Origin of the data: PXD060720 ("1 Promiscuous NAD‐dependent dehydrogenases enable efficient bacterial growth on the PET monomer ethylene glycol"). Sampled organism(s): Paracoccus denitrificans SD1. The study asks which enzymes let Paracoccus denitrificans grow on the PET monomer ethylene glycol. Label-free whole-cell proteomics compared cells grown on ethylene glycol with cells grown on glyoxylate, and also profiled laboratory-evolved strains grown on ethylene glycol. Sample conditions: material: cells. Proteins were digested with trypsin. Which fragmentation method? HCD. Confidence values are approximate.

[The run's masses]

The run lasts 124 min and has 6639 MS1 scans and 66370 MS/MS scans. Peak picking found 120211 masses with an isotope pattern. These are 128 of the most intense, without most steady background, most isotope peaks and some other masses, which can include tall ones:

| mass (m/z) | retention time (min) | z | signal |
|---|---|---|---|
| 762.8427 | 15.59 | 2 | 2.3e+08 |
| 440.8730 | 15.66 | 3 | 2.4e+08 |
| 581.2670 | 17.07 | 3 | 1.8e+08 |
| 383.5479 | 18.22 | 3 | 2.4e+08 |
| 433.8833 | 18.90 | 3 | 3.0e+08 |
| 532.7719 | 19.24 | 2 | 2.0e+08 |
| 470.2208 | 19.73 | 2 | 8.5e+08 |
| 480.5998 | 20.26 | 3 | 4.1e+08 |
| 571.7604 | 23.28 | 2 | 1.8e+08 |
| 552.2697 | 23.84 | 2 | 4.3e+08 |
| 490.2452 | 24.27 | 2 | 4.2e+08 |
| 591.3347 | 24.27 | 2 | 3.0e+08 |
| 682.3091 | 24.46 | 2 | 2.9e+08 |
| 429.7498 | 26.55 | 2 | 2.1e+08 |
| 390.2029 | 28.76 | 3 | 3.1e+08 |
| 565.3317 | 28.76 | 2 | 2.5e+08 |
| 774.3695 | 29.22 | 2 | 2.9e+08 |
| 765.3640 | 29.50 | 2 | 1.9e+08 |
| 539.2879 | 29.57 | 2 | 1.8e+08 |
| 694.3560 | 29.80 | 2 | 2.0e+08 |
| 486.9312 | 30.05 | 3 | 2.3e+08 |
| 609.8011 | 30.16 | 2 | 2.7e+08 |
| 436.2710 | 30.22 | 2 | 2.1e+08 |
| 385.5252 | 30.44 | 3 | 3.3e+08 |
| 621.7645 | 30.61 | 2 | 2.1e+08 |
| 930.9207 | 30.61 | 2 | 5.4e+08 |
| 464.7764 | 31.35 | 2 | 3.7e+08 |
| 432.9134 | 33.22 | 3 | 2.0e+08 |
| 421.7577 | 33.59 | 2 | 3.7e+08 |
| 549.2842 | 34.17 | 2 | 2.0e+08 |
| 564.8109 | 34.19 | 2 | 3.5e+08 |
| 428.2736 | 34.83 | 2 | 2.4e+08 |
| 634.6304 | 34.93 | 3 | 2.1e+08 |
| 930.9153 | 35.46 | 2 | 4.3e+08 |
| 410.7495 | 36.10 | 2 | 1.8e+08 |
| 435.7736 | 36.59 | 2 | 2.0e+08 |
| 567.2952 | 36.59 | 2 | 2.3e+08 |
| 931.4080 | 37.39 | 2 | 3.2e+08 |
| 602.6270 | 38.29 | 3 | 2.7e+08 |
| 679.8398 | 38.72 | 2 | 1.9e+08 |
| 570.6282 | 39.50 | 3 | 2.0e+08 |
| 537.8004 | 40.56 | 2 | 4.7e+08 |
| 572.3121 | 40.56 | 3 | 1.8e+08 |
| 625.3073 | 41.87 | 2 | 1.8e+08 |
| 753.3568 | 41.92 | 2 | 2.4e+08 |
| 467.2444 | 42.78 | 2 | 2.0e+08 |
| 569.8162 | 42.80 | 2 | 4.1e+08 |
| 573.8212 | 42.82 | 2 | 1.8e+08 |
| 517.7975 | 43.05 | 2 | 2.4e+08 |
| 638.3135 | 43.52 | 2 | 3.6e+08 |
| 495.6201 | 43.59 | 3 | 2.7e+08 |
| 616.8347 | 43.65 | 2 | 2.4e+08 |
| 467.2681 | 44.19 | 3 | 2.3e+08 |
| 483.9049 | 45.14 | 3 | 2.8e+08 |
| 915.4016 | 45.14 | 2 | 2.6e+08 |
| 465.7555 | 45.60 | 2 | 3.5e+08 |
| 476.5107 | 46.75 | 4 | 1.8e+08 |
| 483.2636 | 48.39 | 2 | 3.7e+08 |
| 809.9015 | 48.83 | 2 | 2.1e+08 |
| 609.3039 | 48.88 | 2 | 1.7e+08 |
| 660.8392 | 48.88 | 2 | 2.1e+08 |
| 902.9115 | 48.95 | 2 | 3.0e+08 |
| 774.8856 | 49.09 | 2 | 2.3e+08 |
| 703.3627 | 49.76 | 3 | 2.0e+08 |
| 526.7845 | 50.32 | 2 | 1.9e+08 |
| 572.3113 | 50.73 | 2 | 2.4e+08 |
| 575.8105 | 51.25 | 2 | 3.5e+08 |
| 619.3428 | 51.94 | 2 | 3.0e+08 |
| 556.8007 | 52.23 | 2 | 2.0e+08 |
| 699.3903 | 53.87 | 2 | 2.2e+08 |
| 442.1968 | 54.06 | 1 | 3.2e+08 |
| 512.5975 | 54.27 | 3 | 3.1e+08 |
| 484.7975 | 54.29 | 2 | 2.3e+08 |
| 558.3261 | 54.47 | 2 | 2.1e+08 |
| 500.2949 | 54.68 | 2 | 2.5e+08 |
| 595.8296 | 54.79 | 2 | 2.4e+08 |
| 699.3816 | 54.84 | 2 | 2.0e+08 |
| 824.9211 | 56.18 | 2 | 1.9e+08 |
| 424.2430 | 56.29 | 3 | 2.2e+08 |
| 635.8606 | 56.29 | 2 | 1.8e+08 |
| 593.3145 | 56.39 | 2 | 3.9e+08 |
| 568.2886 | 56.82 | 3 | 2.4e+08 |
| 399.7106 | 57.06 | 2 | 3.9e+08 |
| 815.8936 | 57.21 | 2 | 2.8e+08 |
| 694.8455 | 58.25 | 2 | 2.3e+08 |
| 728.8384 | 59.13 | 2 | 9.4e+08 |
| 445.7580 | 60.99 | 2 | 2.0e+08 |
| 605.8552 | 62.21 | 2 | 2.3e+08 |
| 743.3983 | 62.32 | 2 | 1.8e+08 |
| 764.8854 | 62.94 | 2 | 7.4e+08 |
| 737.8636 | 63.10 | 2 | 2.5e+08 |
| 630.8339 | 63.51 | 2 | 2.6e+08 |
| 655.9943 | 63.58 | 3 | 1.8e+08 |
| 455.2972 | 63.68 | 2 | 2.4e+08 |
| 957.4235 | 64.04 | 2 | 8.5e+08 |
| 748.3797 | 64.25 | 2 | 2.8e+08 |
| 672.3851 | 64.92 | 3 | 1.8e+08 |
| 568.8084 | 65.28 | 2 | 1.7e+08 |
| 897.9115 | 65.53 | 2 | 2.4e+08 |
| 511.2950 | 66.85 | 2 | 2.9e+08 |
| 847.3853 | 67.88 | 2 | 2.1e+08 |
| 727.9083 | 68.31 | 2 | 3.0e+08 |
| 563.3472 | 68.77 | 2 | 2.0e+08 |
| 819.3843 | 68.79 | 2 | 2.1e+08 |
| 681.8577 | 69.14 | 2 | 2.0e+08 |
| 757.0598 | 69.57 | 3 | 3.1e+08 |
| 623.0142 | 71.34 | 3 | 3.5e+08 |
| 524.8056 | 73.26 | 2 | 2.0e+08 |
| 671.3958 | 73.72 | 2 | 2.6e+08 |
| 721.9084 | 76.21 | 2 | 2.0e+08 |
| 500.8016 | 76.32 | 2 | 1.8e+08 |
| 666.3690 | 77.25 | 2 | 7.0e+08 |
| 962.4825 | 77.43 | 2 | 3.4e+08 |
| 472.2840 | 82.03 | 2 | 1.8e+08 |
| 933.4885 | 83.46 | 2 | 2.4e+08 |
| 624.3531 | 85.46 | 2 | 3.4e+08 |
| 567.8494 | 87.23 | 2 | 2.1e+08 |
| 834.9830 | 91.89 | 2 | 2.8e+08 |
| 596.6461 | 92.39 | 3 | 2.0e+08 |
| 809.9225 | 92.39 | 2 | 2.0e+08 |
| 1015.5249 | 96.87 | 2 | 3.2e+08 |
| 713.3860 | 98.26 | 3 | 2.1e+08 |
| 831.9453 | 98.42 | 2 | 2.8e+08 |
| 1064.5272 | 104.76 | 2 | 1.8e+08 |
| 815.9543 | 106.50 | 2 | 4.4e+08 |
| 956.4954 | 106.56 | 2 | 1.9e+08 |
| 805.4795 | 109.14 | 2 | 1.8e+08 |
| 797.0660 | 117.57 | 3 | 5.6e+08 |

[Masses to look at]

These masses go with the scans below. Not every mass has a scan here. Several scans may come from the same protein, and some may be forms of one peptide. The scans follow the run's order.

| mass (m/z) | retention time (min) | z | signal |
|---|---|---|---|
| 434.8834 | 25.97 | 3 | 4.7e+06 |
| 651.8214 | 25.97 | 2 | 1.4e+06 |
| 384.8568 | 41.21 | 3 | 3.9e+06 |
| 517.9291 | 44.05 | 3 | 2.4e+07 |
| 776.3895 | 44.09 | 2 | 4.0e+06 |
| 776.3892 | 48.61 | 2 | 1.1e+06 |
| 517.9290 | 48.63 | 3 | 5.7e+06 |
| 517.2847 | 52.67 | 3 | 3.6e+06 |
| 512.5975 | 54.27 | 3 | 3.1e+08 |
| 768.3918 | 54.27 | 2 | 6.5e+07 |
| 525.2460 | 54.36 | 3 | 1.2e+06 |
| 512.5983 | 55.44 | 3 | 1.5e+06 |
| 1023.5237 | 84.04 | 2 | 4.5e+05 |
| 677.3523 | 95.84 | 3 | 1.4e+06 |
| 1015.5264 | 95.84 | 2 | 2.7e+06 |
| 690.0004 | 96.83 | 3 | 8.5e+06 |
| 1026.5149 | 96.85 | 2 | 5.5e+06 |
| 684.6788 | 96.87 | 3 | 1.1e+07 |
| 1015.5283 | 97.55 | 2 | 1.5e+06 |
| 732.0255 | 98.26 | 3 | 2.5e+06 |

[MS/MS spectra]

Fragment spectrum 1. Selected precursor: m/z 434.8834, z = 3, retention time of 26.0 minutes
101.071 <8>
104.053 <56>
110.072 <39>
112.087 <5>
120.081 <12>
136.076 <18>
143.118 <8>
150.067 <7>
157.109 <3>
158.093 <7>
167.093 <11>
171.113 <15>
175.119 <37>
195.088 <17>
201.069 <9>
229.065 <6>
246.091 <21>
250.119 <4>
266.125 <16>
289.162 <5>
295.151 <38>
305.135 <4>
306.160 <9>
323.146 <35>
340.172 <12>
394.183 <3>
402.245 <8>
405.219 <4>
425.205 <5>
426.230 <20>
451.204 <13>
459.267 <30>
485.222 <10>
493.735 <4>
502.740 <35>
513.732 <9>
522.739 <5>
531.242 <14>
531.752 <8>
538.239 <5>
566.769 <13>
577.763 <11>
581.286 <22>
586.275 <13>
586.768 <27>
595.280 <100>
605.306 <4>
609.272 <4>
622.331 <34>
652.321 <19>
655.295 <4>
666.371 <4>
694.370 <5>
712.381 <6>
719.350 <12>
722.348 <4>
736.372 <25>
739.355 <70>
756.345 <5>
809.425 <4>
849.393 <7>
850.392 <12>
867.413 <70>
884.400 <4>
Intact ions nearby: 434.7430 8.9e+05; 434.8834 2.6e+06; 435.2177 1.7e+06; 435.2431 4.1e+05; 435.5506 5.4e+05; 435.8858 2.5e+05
Sequence: IGAGHQSAFQMR - 99%
Source protein: Iminosuccinate reductase (bhcD, A1B8Z0)
Ion assignments:
101.071 Imm-Q
104.053 Imm-M
110.072 Imm-H
112.087 Imm-R-17
120.081 Imm-F
143.118 a2
157.109 y1-18
158.093 y1-17
167.093 internal GH-28
171.113 b2
175.119 y1
195.088 internal GH
266.125 internal HQ
306.160 y2
323.146 internal GHQ
394.183 internal AGHQ
425.205 y7-18(2+)
493.735 y8-18(2+)
502.740 y8(2+)
522.739 y9-17(2+)
566.769 y10(2+)
581.286 y4
586.275 y11-18(2+)
586.768 y11-17(2+)
595.280 y11(2+)
652.321 y5
739.355 y6
850.392 y7-17
867.413 y7

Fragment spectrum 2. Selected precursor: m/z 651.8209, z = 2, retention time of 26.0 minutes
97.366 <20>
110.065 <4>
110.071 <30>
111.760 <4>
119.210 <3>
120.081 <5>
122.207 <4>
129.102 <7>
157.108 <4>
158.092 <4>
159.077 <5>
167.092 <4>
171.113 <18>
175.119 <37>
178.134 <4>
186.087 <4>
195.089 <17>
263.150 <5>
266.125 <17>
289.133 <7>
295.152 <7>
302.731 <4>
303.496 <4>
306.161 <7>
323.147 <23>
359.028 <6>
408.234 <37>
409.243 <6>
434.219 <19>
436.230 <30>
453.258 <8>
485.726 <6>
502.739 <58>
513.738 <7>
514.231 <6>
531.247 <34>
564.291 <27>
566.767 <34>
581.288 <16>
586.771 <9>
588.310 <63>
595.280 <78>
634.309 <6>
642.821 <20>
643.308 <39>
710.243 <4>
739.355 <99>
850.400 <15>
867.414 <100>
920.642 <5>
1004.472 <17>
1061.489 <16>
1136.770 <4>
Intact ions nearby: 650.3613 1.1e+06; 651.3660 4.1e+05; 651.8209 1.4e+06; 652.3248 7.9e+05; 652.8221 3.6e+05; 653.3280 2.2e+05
The same neutral mass as scan 1, at another charge and at about the same time. Shared peaks include scan 1's y1, y2, y4, y6, y7, y8(2+), y10(2+) and y11(2+).
Sequence: IGAGHQSAFQMR - 99%
Source protein: Iminosuccinate reductase (bhcD, A1B8Z0)
Ion assignments:
110.071 Imm-H
120.081 Imm-F
157.108 y1-18
158.092 y1-17
159.077 internal SA
167.092 internal GH-28
171.113 b2
175.119 y1
186.087 internal GAG
195.089 internal GH
266.125 internal HQ
289.133 y2-17
306.161 y2
323.147 internal GHQ
408.234 a5
434.219 y3
436.230 b5
502.739 y8(2+)
531.247 y9(2+)
564.291 b6
566.767 y10(2+)
581.288 y4
586.771 y11-17(2+)
595.280 y11(2+)
642.821 precursor-18(2+)
643.308 precursor-17(2+)
739.355 y6
850.400 y7-17
867.414 y7
1004.472 y8
1061.489 y9

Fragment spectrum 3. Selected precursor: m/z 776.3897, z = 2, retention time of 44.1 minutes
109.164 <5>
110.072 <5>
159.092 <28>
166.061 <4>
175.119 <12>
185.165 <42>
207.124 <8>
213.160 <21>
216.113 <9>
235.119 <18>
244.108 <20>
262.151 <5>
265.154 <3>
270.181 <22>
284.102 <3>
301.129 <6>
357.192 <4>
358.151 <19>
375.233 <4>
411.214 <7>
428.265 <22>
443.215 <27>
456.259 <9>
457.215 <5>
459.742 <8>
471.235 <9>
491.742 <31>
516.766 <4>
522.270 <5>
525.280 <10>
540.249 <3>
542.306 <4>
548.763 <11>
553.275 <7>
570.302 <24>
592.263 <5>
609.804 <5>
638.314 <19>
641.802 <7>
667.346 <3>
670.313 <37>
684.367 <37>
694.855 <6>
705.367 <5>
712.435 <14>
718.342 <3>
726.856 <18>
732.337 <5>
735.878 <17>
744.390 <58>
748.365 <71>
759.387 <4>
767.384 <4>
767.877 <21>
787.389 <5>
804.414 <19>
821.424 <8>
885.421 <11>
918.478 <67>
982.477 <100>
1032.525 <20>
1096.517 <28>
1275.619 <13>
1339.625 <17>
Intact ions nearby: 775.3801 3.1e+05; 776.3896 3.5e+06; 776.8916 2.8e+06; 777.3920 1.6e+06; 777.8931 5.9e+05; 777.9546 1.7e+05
Sequence: VIGWNPHPEM[Oxidation]LSR - 99%
Source protein: Iminosuccinate reductase (bhcD, A1B8Z0)
Ion assignments:
110.072 Imm-H
159.092 Imm-W
175.119 y1
185.165 a2
207.124 internal PH-28
213.160 b2
216.113 internal GW-28
235.119 internal PH
244.108 internal GW
262.151 y2
270.181 b3
301.129 internal WN
357.192 internal IGW
358.151 internal GWN
375.233 y3
411.214 y7-64(2+)
428.265 a4
443.215 y7(2+)
456.259 b4
459.742 y8-64(2+)
471.235 internal IGWN
491.742 y8(2+)
516.766 y9-64(2+)
522.270 y4
540.249 y9-17(2+)
542.306 a5
548.763 y9(2+)
553.275 b5-17
570.302 b5
609.804 y10-64(2+)
638.314 y11-64(2+)
641.802 y10(2+)
670.313 y11(2+)
684.367 y6-64
694.855 y12-64(2+)
718.342 y12-17(2+)
726.856 y12(2+)
744.390 precursor-64(2+)
748.365 y6
767.384 precursor-18(2+)
767.877 precursor-17(2+)
787.389 b7-17
804.414 b7
821.424 y7-64
885.421 y7
918.478 y8-64
982.477 y8
1032.525 y9-64
1096.517 y9
1275.619 y11-64
1339.625 y11

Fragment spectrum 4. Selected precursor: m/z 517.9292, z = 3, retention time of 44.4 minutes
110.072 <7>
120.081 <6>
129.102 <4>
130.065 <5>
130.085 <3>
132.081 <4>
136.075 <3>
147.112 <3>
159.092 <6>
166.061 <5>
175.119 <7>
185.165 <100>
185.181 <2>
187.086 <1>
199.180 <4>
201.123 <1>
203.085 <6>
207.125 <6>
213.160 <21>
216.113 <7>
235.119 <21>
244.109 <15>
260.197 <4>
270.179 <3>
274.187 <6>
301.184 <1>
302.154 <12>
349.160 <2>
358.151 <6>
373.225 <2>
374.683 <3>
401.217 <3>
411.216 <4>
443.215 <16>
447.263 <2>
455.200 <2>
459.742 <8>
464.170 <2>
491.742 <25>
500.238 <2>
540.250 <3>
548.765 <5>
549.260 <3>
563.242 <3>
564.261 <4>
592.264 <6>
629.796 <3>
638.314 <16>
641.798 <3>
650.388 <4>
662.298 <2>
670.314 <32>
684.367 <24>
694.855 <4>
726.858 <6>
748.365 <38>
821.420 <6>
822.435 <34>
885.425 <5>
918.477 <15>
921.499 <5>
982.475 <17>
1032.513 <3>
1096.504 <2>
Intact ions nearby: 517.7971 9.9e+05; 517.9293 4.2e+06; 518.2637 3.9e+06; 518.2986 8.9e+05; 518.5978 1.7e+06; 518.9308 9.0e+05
Same neutral mass as scan 3, in a different charge state and at about the same time. Recurring here: scan 3's y7, y7(2+), y8, y8(2+), y9(2+), y10(2+), y11(2+) and y12(2+).
Sequence: VIGWNPHPEM[Oxidation]LSR - 99%
Source protein: Iminosuccinate reductase (bhcD, A1B8Z0)
Ion assignments:
110.072 Imm-H
159.092 Imm-W
175.119 y1
185.165 a2
201.123 internal LS
207.125 internal PH-28
213.160 b2
216.113 internal GW-28
235.119 internal PH
244.109 internal GW
270.179 b3
349.160 internal NPH
358.151 internal GWN
374.683 y6(2+)
411.216 y7-64(2+)
443.215 y7(2+)
455.200 internal GWNP
459.742 y8-64(2+)
491.742 y8(2+)
540.250 y9-17(2+)
548.765 y9(2+)
638.314 y11-64(2+)
641.798 y10(2+)
670.314 y11(2+)
684.367 y6-64
694.855 y12-64(2+)
726.858 y12(2+)
748.365 y6
821.420 y7-64
885.425 y7
918.477 y8-64
982.475 y8

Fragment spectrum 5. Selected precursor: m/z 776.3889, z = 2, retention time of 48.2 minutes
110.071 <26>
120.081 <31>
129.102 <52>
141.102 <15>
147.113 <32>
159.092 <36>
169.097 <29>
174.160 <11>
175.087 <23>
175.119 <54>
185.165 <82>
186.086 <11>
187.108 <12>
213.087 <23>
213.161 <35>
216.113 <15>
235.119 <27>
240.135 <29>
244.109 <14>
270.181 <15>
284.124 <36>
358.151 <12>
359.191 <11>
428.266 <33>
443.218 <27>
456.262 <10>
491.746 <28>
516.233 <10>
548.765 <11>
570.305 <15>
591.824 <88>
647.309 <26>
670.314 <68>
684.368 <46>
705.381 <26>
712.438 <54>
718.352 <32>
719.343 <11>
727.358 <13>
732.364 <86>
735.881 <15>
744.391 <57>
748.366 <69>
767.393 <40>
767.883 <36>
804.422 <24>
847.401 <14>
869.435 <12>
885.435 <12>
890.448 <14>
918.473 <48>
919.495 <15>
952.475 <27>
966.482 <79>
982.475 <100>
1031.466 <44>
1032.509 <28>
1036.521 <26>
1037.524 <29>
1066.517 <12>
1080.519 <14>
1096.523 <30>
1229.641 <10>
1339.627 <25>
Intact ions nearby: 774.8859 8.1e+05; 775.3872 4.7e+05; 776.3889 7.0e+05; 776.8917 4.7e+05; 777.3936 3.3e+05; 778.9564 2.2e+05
The same precursor as scan 3, but 4 min later. Shared peaks include scan 3's y7, y7(2+), y8, y8(2+), y9, y9(2+), y11 and y11(2+).
Sequence: VIGWNPHPEM[Oxidation]LSR - 99%
Source protein: Iminosuccinate reductase (bhcD, A1B8Z0)
Ion assignments:
110.071 Imm-H
159.092 Imm-W
175.119 y1
185.165 a2
213.161 b2
270.181 b3
358.151 internal GWN
428.266 a4
443.218 y7(2+)
456.262 b4
491.746 y8(2+)
548.765 y9(2+)
570.305 b5
670.314 y11(2+)
684.368 y6-64
718.352 y12-17(2+)
744.391 precursor-64(2+)
748.366 y6
767.393 precursor-18(2+)
767.883 precursor-17(2+)
804.422 b7
885.435 y7
982.475 y8
1096.523 y9
1339.627 y11

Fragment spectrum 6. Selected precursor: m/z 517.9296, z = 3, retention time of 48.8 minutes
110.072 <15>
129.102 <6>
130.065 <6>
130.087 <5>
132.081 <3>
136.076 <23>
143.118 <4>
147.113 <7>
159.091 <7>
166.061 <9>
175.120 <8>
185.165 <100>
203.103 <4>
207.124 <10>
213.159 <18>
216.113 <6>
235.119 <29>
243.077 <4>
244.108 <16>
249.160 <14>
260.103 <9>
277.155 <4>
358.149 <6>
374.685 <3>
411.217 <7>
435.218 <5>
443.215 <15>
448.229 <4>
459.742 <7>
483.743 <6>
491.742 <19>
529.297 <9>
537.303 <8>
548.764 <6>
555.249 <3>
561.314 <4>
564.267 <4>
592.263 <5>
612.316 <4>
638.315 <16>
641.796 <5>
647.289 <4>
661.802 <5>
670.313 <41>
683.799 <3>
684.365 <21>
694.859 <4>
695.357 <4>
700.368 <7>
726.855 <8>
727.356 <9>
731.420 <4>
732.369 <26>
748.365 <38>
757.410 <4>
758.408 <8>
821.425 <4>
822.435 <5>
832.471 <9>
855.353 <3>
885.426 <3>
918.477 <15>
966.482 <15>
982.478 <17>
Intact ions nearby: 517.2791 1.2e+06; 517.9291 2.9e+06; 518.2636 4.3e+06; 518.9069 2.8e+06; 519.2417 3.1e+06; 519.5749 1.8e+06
Same precursor as scan 4, but 4 min later. The peaks in common include that scan's y7, y7(2+), y8, y8(2+), y9(2+), y10(2+), y11(2+) and y12(2+).
Sequence: VIGWNPHPEM[Oxidation]LSR - 99%
Source protein: Iminosuccinate reductase (bhcD, A1B8Z0)
Ion assignments:
110.072 Imm-H
159.091 Imm-W
175.120 y1
185.165 a2
207.124 internal PH-28
213.159 b2
216.113 internal GW-28
235.119 internal PH
244.108 internal GW
358.149 internal GWN
374.685 y6(2+)
411.217 y7-64(2+)
443.215 y7(2+)
459.742 y8-64(2+)
491.742 y8(2+)
548.764 y9(2+)
638.315 y11-64(2+)
641.796 y10(2+)
661.802 y11-17(2+)
670.313 y11(2+)
684.365 y6-64
694.859 y12-64(2+)
695.357 y12-64(2+) iso1
726.855 y12(2+)
727.356 y12(2+) iso1
748.365 y6
821.425 y7-64
885.426 y7
918.477 y8-64
982.478 y8

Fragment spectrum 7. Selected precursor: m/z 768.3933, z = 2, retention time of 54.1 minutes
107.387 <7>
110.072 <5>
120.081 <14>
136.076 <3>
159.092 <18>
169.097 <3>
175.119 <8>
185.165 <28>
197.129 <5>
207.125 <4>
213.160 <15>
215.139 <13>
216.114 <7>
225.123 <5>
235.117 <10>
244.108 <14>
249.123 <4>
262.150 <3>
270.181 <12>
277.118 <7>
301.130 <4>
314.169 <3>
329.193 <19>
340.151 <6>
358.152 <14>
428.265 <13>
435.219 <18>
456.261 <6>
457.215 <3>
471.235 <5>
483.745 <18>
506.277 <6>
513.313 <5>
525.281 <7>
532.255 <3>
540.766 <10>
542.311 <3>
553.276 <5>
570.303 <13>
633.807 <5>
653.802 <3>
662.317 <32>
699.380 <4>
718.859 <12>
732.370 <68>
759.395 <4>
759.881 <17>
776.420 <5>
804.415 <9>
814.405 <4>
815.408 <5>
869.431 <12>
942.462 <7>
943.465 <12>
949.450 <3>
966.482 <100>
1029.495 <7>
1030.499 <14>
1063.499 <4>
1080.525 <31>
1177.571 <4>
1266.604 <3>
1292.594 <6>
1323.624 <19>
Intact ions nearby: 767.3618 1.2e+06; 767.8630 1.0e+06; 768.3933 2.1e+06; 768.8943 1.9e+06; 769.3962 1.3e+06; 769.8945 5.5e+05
Relative to scan 5, the neutral mass is about 15.99 Da lighter. Recurring here: scan 5's b2, b3, b4, b5, b7 and y1. Moved by the same mass, divided by the ion's charge: that scan's y6 to 732.370, y7 to 869.431, y7(2+) to 435.219, y8 to 966.482, y8(2+) to 483.745.
Sequence: VIGWNPHPEMLSR - 99%
Source protein: Iminosuccinate reductase (bhcD, A1B8Z0)
Ion assignments:
110.072 Imm-H
159.092 Imm-W
175.119 y1
185.165 a2
207.125 internal PH-28
213.160 b2
216.114 internal GW-28
235.117 internal PH
244.108 internal GW
262.150 y2
270.181 b3
301.130 internal WN
358.152 internal GWN
428.265 a4
435.219 y7(2+)
456.261 b4
471.235 internal IGWN
483.745 y8(2+)
506.277 y4
532.255 y9-17(2+)
540.766 y9(2+)
542.311 a5
553.276 b5-17
570.303 b5
633.807 y10(2+)
653.802 y11-17(2+)
662.317 y11(2+)
718.859 y12(2+)
732.370 y6
759.395 precursor-18(2+)
759.881 precursor-17(2+)
776.420 a7
804.415 b7
869.431 y7
949.450 y8-17
966.482 y8
1063.499 y9-17
1080.525 y9
1266.604 y10
1323.624 y11
Probably mixed in: EIDFSGADADALPGR, charge 2, m/z 767.36; its peaks: y3 329.193, y5 513.313, y7 699.380, y8 814.405, y10 942.462, y11 1029.495

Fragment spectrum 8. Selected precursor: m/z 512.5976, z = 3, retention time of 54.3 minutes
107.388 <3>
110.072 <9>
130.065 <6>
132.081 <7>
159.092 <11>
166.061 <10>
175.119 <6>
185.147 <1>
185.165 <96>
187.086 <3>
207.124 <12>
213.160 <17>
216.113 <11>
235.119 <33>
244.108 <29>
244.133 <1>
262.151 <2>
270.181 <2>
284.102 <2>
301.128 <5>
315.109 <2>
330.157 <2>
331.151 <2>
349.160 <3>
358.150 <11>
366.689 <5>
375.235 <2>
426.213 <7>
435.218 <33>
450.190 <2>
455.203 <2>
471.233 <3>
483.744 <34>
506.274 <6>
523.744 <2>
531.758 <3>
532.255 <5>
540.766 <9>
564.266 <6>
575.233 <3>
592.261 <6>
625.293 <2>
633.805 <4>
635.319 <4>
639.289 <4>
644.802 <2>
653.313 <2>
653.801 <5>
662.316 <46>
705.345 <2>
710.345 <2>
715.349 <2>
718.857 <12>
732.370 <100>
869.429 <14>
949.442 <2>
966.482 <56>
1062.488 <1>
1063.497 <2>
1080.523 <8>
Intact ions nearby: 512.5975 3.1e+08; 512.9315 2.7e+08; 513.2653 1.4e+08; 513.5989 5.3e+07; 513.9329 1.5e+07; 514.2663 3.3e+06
Same neutral mass as scan 7, at another charge and at about the same time. Shared peaks include scan 7's y7(2+), y8, y8(2+), y9, y9(2+), y10(2+), y11(2+) and y12(2+).
Sequence: VIGWNPHPEMLSR - 99%
Source protein: Iminosuccinate reductase (bhcD, A1B8Z0)
Ion assignments:
110.072 Imm-H
159.092 Imm-W
175.119 y1
185.165 a2
207.124 internal PH-28
213.160 b2
216.113 internal GW-28
235.119 internal PH
244.108 internal GW
262.151 y2
270.181 b3
301.128 internal WN
349.160 internal NPH
358.150 internal GWN
366.689 y6(2+)
375.235 y3
426.213 y7-18(2+)
435.218 y7(2+)
455.203 internal GWNP
471.233 internal IGWN
483.744 y8(2+)
506.274 y4
531.758 y9-18(2+)
532.255 y9-17(2+)
540.766 y9(2+)
625.293 y10-17(2+)
633.805 y10(2+)
635.319 y5
653.313 y11-18(2+)
653.801 y11-17(2+)
662.316 y11(2+)
710.345 y12-17(2+)
715.349 y6-17
718.857 y12(2+)
732.370 y6
869.429 y7
966.482 y8
1063.497 y9-17
1080.523 y9

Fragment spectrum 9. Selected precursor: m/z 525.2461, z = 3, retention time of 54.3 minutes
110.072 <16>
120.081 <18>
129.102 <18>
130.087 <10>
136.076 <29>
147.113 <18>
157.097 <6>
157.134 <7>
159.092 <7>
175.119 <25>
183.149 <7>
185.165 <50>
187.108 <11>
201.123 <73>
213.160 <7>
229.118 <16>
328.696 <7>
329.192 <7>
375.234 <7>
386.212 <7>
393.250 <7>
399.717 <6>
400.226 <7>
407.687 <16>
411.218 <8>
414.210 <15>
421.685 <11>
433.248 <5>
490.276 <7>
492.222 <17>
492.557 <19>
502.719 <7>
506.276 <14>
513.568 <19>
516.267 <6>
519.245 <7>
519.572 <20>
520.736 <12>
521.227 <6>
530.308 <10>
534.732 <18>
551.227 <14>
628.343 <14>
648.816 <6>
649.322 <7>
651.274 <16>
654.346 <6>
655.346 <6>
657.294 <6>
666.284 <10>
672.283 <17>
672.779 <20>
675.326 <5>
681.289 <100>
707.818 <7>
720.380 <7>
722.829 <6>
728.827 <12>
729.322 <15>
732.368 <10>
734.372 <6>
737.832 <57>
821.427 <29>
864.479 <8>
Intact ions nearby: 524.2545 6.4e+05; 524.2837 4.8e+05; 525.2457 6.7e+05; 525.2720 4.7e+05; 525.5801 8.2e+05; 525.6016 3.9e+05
Sequence: none found

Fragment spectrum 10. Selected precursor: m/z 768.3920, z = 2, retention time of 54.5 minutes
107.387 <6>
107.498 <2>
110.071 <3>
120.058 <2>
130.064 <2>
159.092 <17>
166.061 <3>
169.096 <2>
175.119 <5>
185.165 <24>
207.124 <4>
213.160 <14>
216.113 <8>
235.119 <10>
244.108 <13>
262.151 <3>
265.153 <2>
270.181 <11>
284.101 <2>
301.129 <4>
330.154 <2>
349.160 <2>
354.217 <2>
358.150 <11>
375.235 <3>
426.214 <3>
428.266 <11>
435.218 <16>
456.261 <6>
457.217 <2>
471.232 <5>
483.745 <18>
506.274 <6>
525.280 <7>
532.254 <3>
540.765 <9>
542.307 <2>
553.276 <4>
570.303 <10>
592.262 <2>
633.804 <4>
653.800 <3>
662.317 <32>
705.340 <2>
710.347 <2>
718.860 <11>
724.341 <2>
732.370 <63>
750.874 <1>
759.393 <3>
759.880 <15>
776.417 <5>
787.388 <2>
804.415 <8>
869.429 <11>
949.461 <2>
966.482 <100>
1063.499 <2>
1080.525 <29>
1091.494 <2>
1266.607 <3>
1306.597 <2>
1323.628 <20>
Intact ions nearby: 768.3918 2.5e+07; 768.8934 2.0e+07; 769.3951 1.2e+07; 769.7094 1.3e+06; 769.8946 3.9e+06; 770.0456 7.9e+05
The same neutral mass as scan 8, at another charge and at about the same time. Shared peaks include that scan's y7(2+), y8, y8(2+), y9, y9(2+), y10(2+), y11(2+) and y12(2+).
Sequence: VIGWNPHPEMLSR - 99%
Source protein: Iminosuccinate reductase (bhcD, A1B8Z0)
Ion assignments:
110.071 Imm-H
159.092 Imm-W
175.119 y1
185.165 a2
207.124 internal PH-28
213.160 b2
216.113 internal GW-28
235.119 internal PH
244.108 internal GW
262.151 y2
270.181 b3
301.129 internal WN
349.160 internal NPH
358.150 internal GWN
375.235 y3
426.214 y7-18(2+)
428.266 a4
435.218 y7(2+)
456.261 b4
471.232 internal IGWN
483.745 y8(2+)
506.274 y4
532.254 y9-17(2+)
540.765 y9(2+)
542.307 a5
553.276 b5-17
570.303 b5
633.804 y10(2+)
653.800 y11-17(2+)
662.317 y11(2+)
705.340 internal PHPEML
710.347 y12-17(2+)
718.860 y12(2+)
732.370 y6
759.393 precursor-18(2+)
759.880 precursor-17(2+)
776.417 a7
787.388 b7-17
804.415 b7
869.429 y7
949.461 y8-17
966.482 y8
1063.499 y9-17
1080.525 y9
1266.607 y10
1306.597 y11-17
1323.628 y11

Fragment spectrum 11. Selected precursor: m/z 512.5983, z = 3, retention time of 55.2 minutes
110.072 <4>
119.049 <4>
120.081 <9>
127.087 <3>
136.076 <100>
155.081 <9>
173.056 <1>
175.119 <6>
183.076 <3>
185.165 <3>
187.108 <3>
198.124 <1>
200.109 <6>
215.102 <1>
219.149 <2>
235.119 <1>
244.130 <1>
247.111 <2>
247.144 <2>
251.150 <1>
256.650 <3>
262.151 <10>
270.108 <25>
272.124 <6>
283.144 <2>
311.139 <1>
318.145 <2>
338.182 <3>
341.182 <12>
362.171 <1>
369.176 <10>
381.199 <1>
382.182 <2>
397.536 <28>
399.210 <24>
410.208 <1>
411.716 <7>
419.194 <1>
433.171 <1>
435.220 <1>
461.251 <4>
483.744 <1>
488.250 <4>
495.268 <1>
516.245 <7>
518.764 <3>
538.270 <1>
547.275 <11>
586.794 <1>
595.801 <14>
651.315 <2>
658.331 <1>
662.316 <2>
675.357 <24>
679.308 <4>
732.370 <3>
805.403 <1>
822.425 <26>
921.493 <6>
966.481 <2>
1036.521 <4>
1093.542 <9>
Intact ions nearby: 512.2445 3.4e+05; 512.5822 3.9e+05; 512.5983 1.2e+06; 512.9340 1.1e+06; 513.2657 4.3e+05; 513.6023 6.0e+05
Same neutral mass as scan 7, at another charge. Recurring here: that scan's y1, y2, y6, y7(2+), y8, y8(2+) and y11(2+).
Sequence: VIGWNPHPEMLSR - 90%
Source protein: Iminosuccinate reductase (bhcD, A1B8Z0)
Ion assignments:
110.072 Imm-H
175.119 y1
185.165 a2
262.151 y2
435.220 y7(2+)
483.744 y8(2+)
662.316 y11(2+)
732.370 y6
966.481 y8

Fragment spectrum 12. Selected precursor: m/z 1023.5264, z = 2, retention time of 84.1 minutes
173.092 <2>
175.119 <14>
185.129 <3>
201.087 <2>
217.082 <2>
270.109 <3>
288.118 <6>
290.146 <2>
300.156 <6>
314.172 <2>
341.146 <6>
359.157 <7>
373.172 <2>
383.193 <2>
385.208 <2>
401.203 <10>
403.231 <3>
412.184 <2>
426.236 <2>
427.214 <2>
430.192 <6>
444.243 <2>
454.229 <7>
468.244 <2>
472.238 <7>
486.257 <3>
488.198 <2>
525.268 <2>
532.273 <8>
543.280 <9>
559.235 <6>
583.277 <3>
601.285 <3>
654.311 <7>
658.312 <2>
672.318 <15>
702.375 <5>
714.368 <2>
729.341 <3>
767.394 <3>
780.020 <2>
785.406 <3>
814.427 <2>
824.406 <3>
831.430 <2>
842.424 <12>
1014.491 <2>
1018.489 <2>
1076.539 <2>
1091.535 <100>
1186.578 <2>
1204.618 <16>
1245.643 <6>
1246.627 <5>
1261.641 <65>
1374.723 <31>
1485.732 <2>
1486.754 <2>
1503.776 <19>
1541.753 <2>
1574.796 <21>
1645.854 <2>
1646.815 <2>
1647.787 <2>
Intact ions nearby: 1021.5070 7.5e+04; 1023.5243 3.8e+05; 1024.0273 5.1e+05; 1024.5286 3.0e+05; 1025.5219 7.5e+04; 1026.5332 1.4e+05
Sequence: LADTAAELGLP[Oxidation]FEAVELDR - 75% or something unlisted - 25%
Source protein: Iminosuccinate reductase (bhcD, A1B8Z0), if the peptide is right
Ion assignments:
173.092 internal TA
175.119 y1
185.129 b2
201.087 internal AE
217.082 internal DT
270.109 internal ADT-18
288.118 internal ADT
290.146 y2
300.156 b3
314.172 internal AEL
359.157 internal ADTA
373.172 internal TAAE
383.193 b4-18
385.208 internal AAEL
401.203 b4
403.231 y3
444.243 a5
454.229 b5-18
472.238 b5
525.268 b6-18
532.273 y4
543.280 b6
654.311 b7-18
672.318 b7
702.375 y6
767.394 b8-18
785.406 b8
814.427 y15-18(2+)
824.406 b9-18
831.430 y7
842.424 b9
1091.535 y9
1204.618 y10
1261.641 y11
1374.723 y12
1486.754 y13-17
1503.776 y13
1574.796 y14
1645.854 y15

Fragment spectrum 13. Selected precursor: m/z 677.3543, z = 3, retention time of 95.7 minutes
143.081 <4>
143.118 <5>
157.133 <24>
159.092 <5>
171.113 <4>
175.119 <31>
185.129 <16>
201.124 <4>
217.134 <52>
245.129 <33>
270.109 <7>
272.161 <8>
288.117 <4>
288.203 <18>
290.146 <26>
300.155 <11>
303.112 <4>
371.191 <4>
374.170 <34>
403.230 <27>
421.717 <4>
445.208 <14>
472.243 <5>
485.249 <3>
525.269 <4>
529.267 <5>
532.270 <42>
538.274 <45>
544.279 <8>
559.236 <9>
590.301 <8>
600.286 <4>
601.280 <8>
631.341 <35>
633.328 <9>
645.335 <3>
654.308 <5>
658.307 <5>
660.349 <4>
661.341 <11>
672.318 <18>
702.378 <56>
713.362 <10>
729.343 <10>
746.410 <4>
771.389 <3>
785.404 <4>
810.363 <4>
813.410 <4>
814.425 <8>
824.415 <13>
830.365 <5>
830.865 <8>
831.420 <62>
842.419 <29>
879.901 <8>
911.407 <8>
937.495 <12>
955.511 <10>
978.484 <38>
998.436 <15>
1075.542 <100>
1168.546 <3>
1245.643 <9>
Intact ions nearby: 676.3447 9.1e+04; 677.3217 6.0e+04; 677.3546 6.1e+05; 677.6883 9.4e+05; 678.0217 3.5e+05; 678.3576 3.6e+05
Sequence: LADTAAELGLPFEAVELDR - 98%
Source protein: Iminosuccinate reductase (bhcD, A1B8Z0)
Ion assignments:
143.081 internal AA
143.118 internal LG-28
157.133 a2
171.113 internal LG
175.119 y1
185.129 b2
217.134 internal PF-28
245.129 internal PF
270.109 internal ADT-18
272.161 a3
288.117 internal ADT
290.146 y2
300.155 b3
371.191 internal AELG
374.170 internal PFE
403.230 y3
445.208 internal PFEA
472.243 b5
525.269 b6-18
529.267 y9-18(2+)
532.270 y4
538.274 y9(2+)
544.279 internal PFEAV
631.341 y5
654.308 b7-18
672.318 b7
702.378 y6
771.389 y14-17(2+)
785.404 b8
813.410 y7-18
814.425 a9
824.415 b9-18
831.420 y7
842.419 b9
937.495 b10-18
955.511 b10
978.484 y8
1075.542 y9
1245.643 y11

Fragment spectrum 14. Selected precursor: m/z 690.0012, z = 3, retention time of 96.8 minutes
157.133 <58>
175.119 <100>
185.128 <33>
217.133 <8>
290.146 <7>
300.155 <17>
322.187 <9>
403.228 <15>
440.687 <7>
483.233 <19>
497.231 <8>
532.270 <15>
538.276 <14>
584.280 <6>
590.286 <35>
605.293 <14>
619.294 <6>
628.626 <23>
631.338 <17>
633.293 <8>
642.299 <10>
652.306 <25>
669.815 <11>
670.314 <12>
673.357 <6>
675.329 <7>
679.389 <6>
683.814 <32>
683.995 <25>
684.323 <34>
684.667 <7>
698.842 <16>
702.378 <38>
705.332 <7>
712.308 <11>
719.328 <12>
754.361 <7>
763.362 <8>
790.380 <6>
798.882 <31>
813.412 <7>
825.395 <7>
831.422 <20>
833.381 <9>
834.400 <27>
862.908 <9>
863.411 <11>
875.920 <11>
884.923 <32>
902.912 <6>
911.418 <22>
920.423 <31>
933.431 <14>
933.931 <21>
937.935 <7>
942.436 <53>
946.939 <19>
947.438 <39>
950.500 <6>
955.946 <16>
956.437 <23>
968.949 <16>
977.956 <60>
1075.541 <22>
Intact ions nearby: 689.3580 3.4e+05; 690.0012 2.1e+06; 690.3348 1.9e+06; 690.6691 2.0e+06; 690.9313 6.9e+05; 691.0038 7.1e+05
Sequence: unassigned

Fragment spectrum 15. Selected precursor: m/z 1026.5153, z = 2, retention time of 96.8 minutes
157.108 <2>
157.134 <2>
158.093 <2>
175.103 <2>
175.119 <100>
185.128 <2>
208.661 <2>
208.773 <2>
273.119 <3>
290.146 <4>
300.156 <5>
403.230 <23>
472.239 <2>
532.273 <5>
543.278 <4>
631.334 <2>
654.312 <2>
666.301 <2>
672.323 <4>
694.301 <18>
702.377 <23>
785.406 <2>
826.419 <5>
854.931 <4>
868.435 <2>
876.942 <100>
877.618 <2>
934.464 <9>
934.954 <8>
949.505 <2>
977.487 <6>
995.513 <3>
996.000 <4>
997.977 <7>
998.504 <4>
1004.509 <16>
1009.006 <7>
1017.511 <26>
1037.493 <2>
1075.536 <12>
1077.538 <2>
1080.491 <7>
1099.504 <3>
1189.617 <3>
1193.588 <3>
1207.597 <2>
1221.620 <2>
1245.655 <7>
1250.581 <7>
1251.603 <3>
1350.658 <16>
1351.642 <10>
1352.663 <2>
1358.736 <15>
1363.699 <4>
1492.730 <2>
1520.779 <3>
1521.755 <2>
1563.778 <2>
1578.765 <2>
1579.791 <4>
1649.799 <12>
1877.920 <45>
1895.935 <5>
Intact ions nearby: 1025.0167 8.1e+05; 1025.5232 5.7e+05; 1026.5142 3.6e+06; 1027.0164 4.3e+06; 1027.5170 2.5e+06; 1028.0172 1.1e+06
Relative to scan 13, this peptide measures about 21.97 Da heavier. Shared peaks include that scan's y1, y2, y3, y4, y5, y6, y9 and y11. Moved by the same mass: that scan's b7 to 694.301, b10 to 977.487.
Sequence: LADTAAELGLPFEAVELDR with a sodium ion in place of a proton (+21.982 Da); the site is not settled - 90%
Source protein: Iminosuccinate reductase (bhcD, A1B8Z0)
Ion assignments:
157.108 y1-18
157.134 a2
158.093 y1-17
175.119 y1
185.128 b2
273.119 y2-17
290.146 y2
300.156 b3
403.230 y3
472.239 b5
532.273 y4
543.278 b6
631.334 y5
694.301 b7
702.377 y6
826.419 y15(2+)
868.435 y16-17(2+)
876.942 y16(2+)
934.464 y17(2+)
977.487 b10
1017.511 precursor-18(2+)
1075.536 y9
1221.620 b12
1245.655 y11
1350.658 b13
1358.736 y12
1492.730 y13-17
1520.779 b15
1563.778 y14-17
1649.799 b16
1877.920 b18

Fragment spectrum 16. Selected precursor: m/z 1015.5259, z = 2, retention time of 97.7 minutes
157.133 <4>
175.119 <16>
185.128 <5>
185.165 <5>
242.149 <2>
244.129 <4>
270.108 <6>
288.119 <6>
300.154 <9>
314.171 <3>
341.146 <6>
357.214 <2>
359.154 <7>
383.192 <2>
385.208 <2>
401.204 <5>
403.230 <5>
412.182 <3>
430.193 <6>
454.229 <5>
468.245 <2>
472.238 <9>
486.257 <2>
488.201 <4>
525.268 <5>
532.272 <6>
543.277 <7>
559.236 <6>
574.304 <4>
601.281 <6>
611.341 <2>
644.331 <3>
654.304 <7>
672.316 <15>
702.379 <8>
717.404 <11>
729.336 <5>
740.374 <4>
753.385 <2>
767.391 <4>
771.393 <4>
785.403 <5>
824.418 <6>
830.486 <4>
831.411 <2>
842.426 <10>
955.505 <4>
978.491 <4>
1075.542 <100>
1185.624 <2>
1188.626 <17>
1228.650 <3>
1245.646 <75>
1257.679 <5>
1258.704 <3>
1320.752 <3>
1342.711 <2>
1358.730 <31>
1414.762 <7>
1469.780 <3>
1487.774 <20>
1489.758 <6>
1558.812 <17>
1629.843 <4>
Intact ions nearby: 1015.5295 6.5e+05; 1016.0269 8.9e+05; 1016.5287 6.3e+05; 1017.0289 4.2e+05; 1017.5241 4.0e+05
Same neutral mass as scan 13, at another charge, but 2 min later. Shared peaks include scan 13's y1, y3, y4, y6, y7, y8, y9 and y11.
Sequence: LADTAAELGLPFEAVELDR - 99%
Source protein: Iminosuccinate reductase (bhcD, A1B8Z0)
Ion assignments:
157.133 a2
175.119 y1
185.128 b2
244.129 internal TAA
270.108 internal ADT-18
288.119 internal ADT
300.154 b3
314.171 internal AEL
359.154 internal ADTA
383.192 b4-18
385.208 internal AAEL
401.204 b4
403.230 y3
454.229 b5-18
472.238 b5
525.268 b6-18
532.272 y4
543.277 b6
654.304 b7-18
672.316 b7
702.379 y6
767.391 b8-18
771.393 y14-17(2+)
785.403 b8
824.418 b9-18
831.411 y7
842.426 b9
955.505 b10
978.491 y8
1075.542 y9
1188.626 y10
1245.646 y11
1358.730 y12
1487.774 y13
1558.812 y14
1629.843 y15

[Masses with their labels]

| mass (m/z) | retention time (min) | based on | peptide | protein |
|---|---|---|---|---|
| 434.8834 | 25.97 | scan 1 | IGAGHQSAFQMR | bhcD |
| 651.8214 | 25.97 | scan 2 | IGAGHQSAFQMR | bhcD |
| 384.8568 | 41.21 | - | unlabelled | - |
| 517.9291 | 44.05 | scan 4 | VIGWNPHPEM[Oxidation]LSR | bhcD |
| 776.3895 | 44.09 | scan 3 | VIGWNPHPEM[Oxidation]LSR | bhcD |
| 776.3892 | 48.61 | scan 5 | VIGWNPHPEM[Oxidation]LSR | bhcD |
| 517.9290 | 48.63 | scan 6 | VIGWNPHPEM[Oxidation]LSR | bhcD |
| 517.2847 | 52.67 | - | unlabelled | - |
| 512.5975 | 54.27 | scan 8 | VIGWNPHPEMLSR | bhcD |
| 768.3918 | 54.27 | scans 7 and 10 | VIGWNPHPEMLSR | bhcD |
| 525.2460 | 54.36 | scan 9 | unlabelled | - |
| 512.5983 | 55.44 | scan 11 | VIGWNPHPEMLSR | bhcD |
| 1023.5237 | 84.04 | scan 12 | LADTAAELGLP[Oxidation]FEAVELDR (uncertain) | bhcD, if the peptide is right |
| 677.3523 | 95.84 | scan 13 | LADTAAELGLPFEAVELDR | bhcD |
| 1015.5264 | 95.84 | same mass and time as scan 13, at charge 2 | LADTAAELGLPFEAVELDR | bhcD |
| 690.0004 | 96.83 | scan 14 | unlabelled | - |
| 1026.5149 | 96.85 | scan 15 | LADTAAELGLPFEAVELDR with a sodium ion in place of a proton (+21.982 Da) (unlocalised) | bhcD |
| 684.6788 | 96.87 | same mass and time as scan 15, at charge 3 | LADTAAELGLPFEAVELDR and a sodium ion in place of a proton (+21.982 Da), position not fixed by the fragments | bhcD |
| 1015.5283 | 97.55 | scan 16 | LADTAAELGLPFEAVELDR | bhcD |
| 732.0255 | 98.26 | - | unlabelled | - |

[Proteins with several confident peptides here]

- Scans 1, 2, 3, 4, 5, 6, 7, 8, 10, 11, 13, 15 and 16: 3 peptides of Iminosuccinate reductase (bhcD, A1B8Z0). These scans cover residues 133-144 and 155-186 of its 320 residues. Scan 12 may belong here too.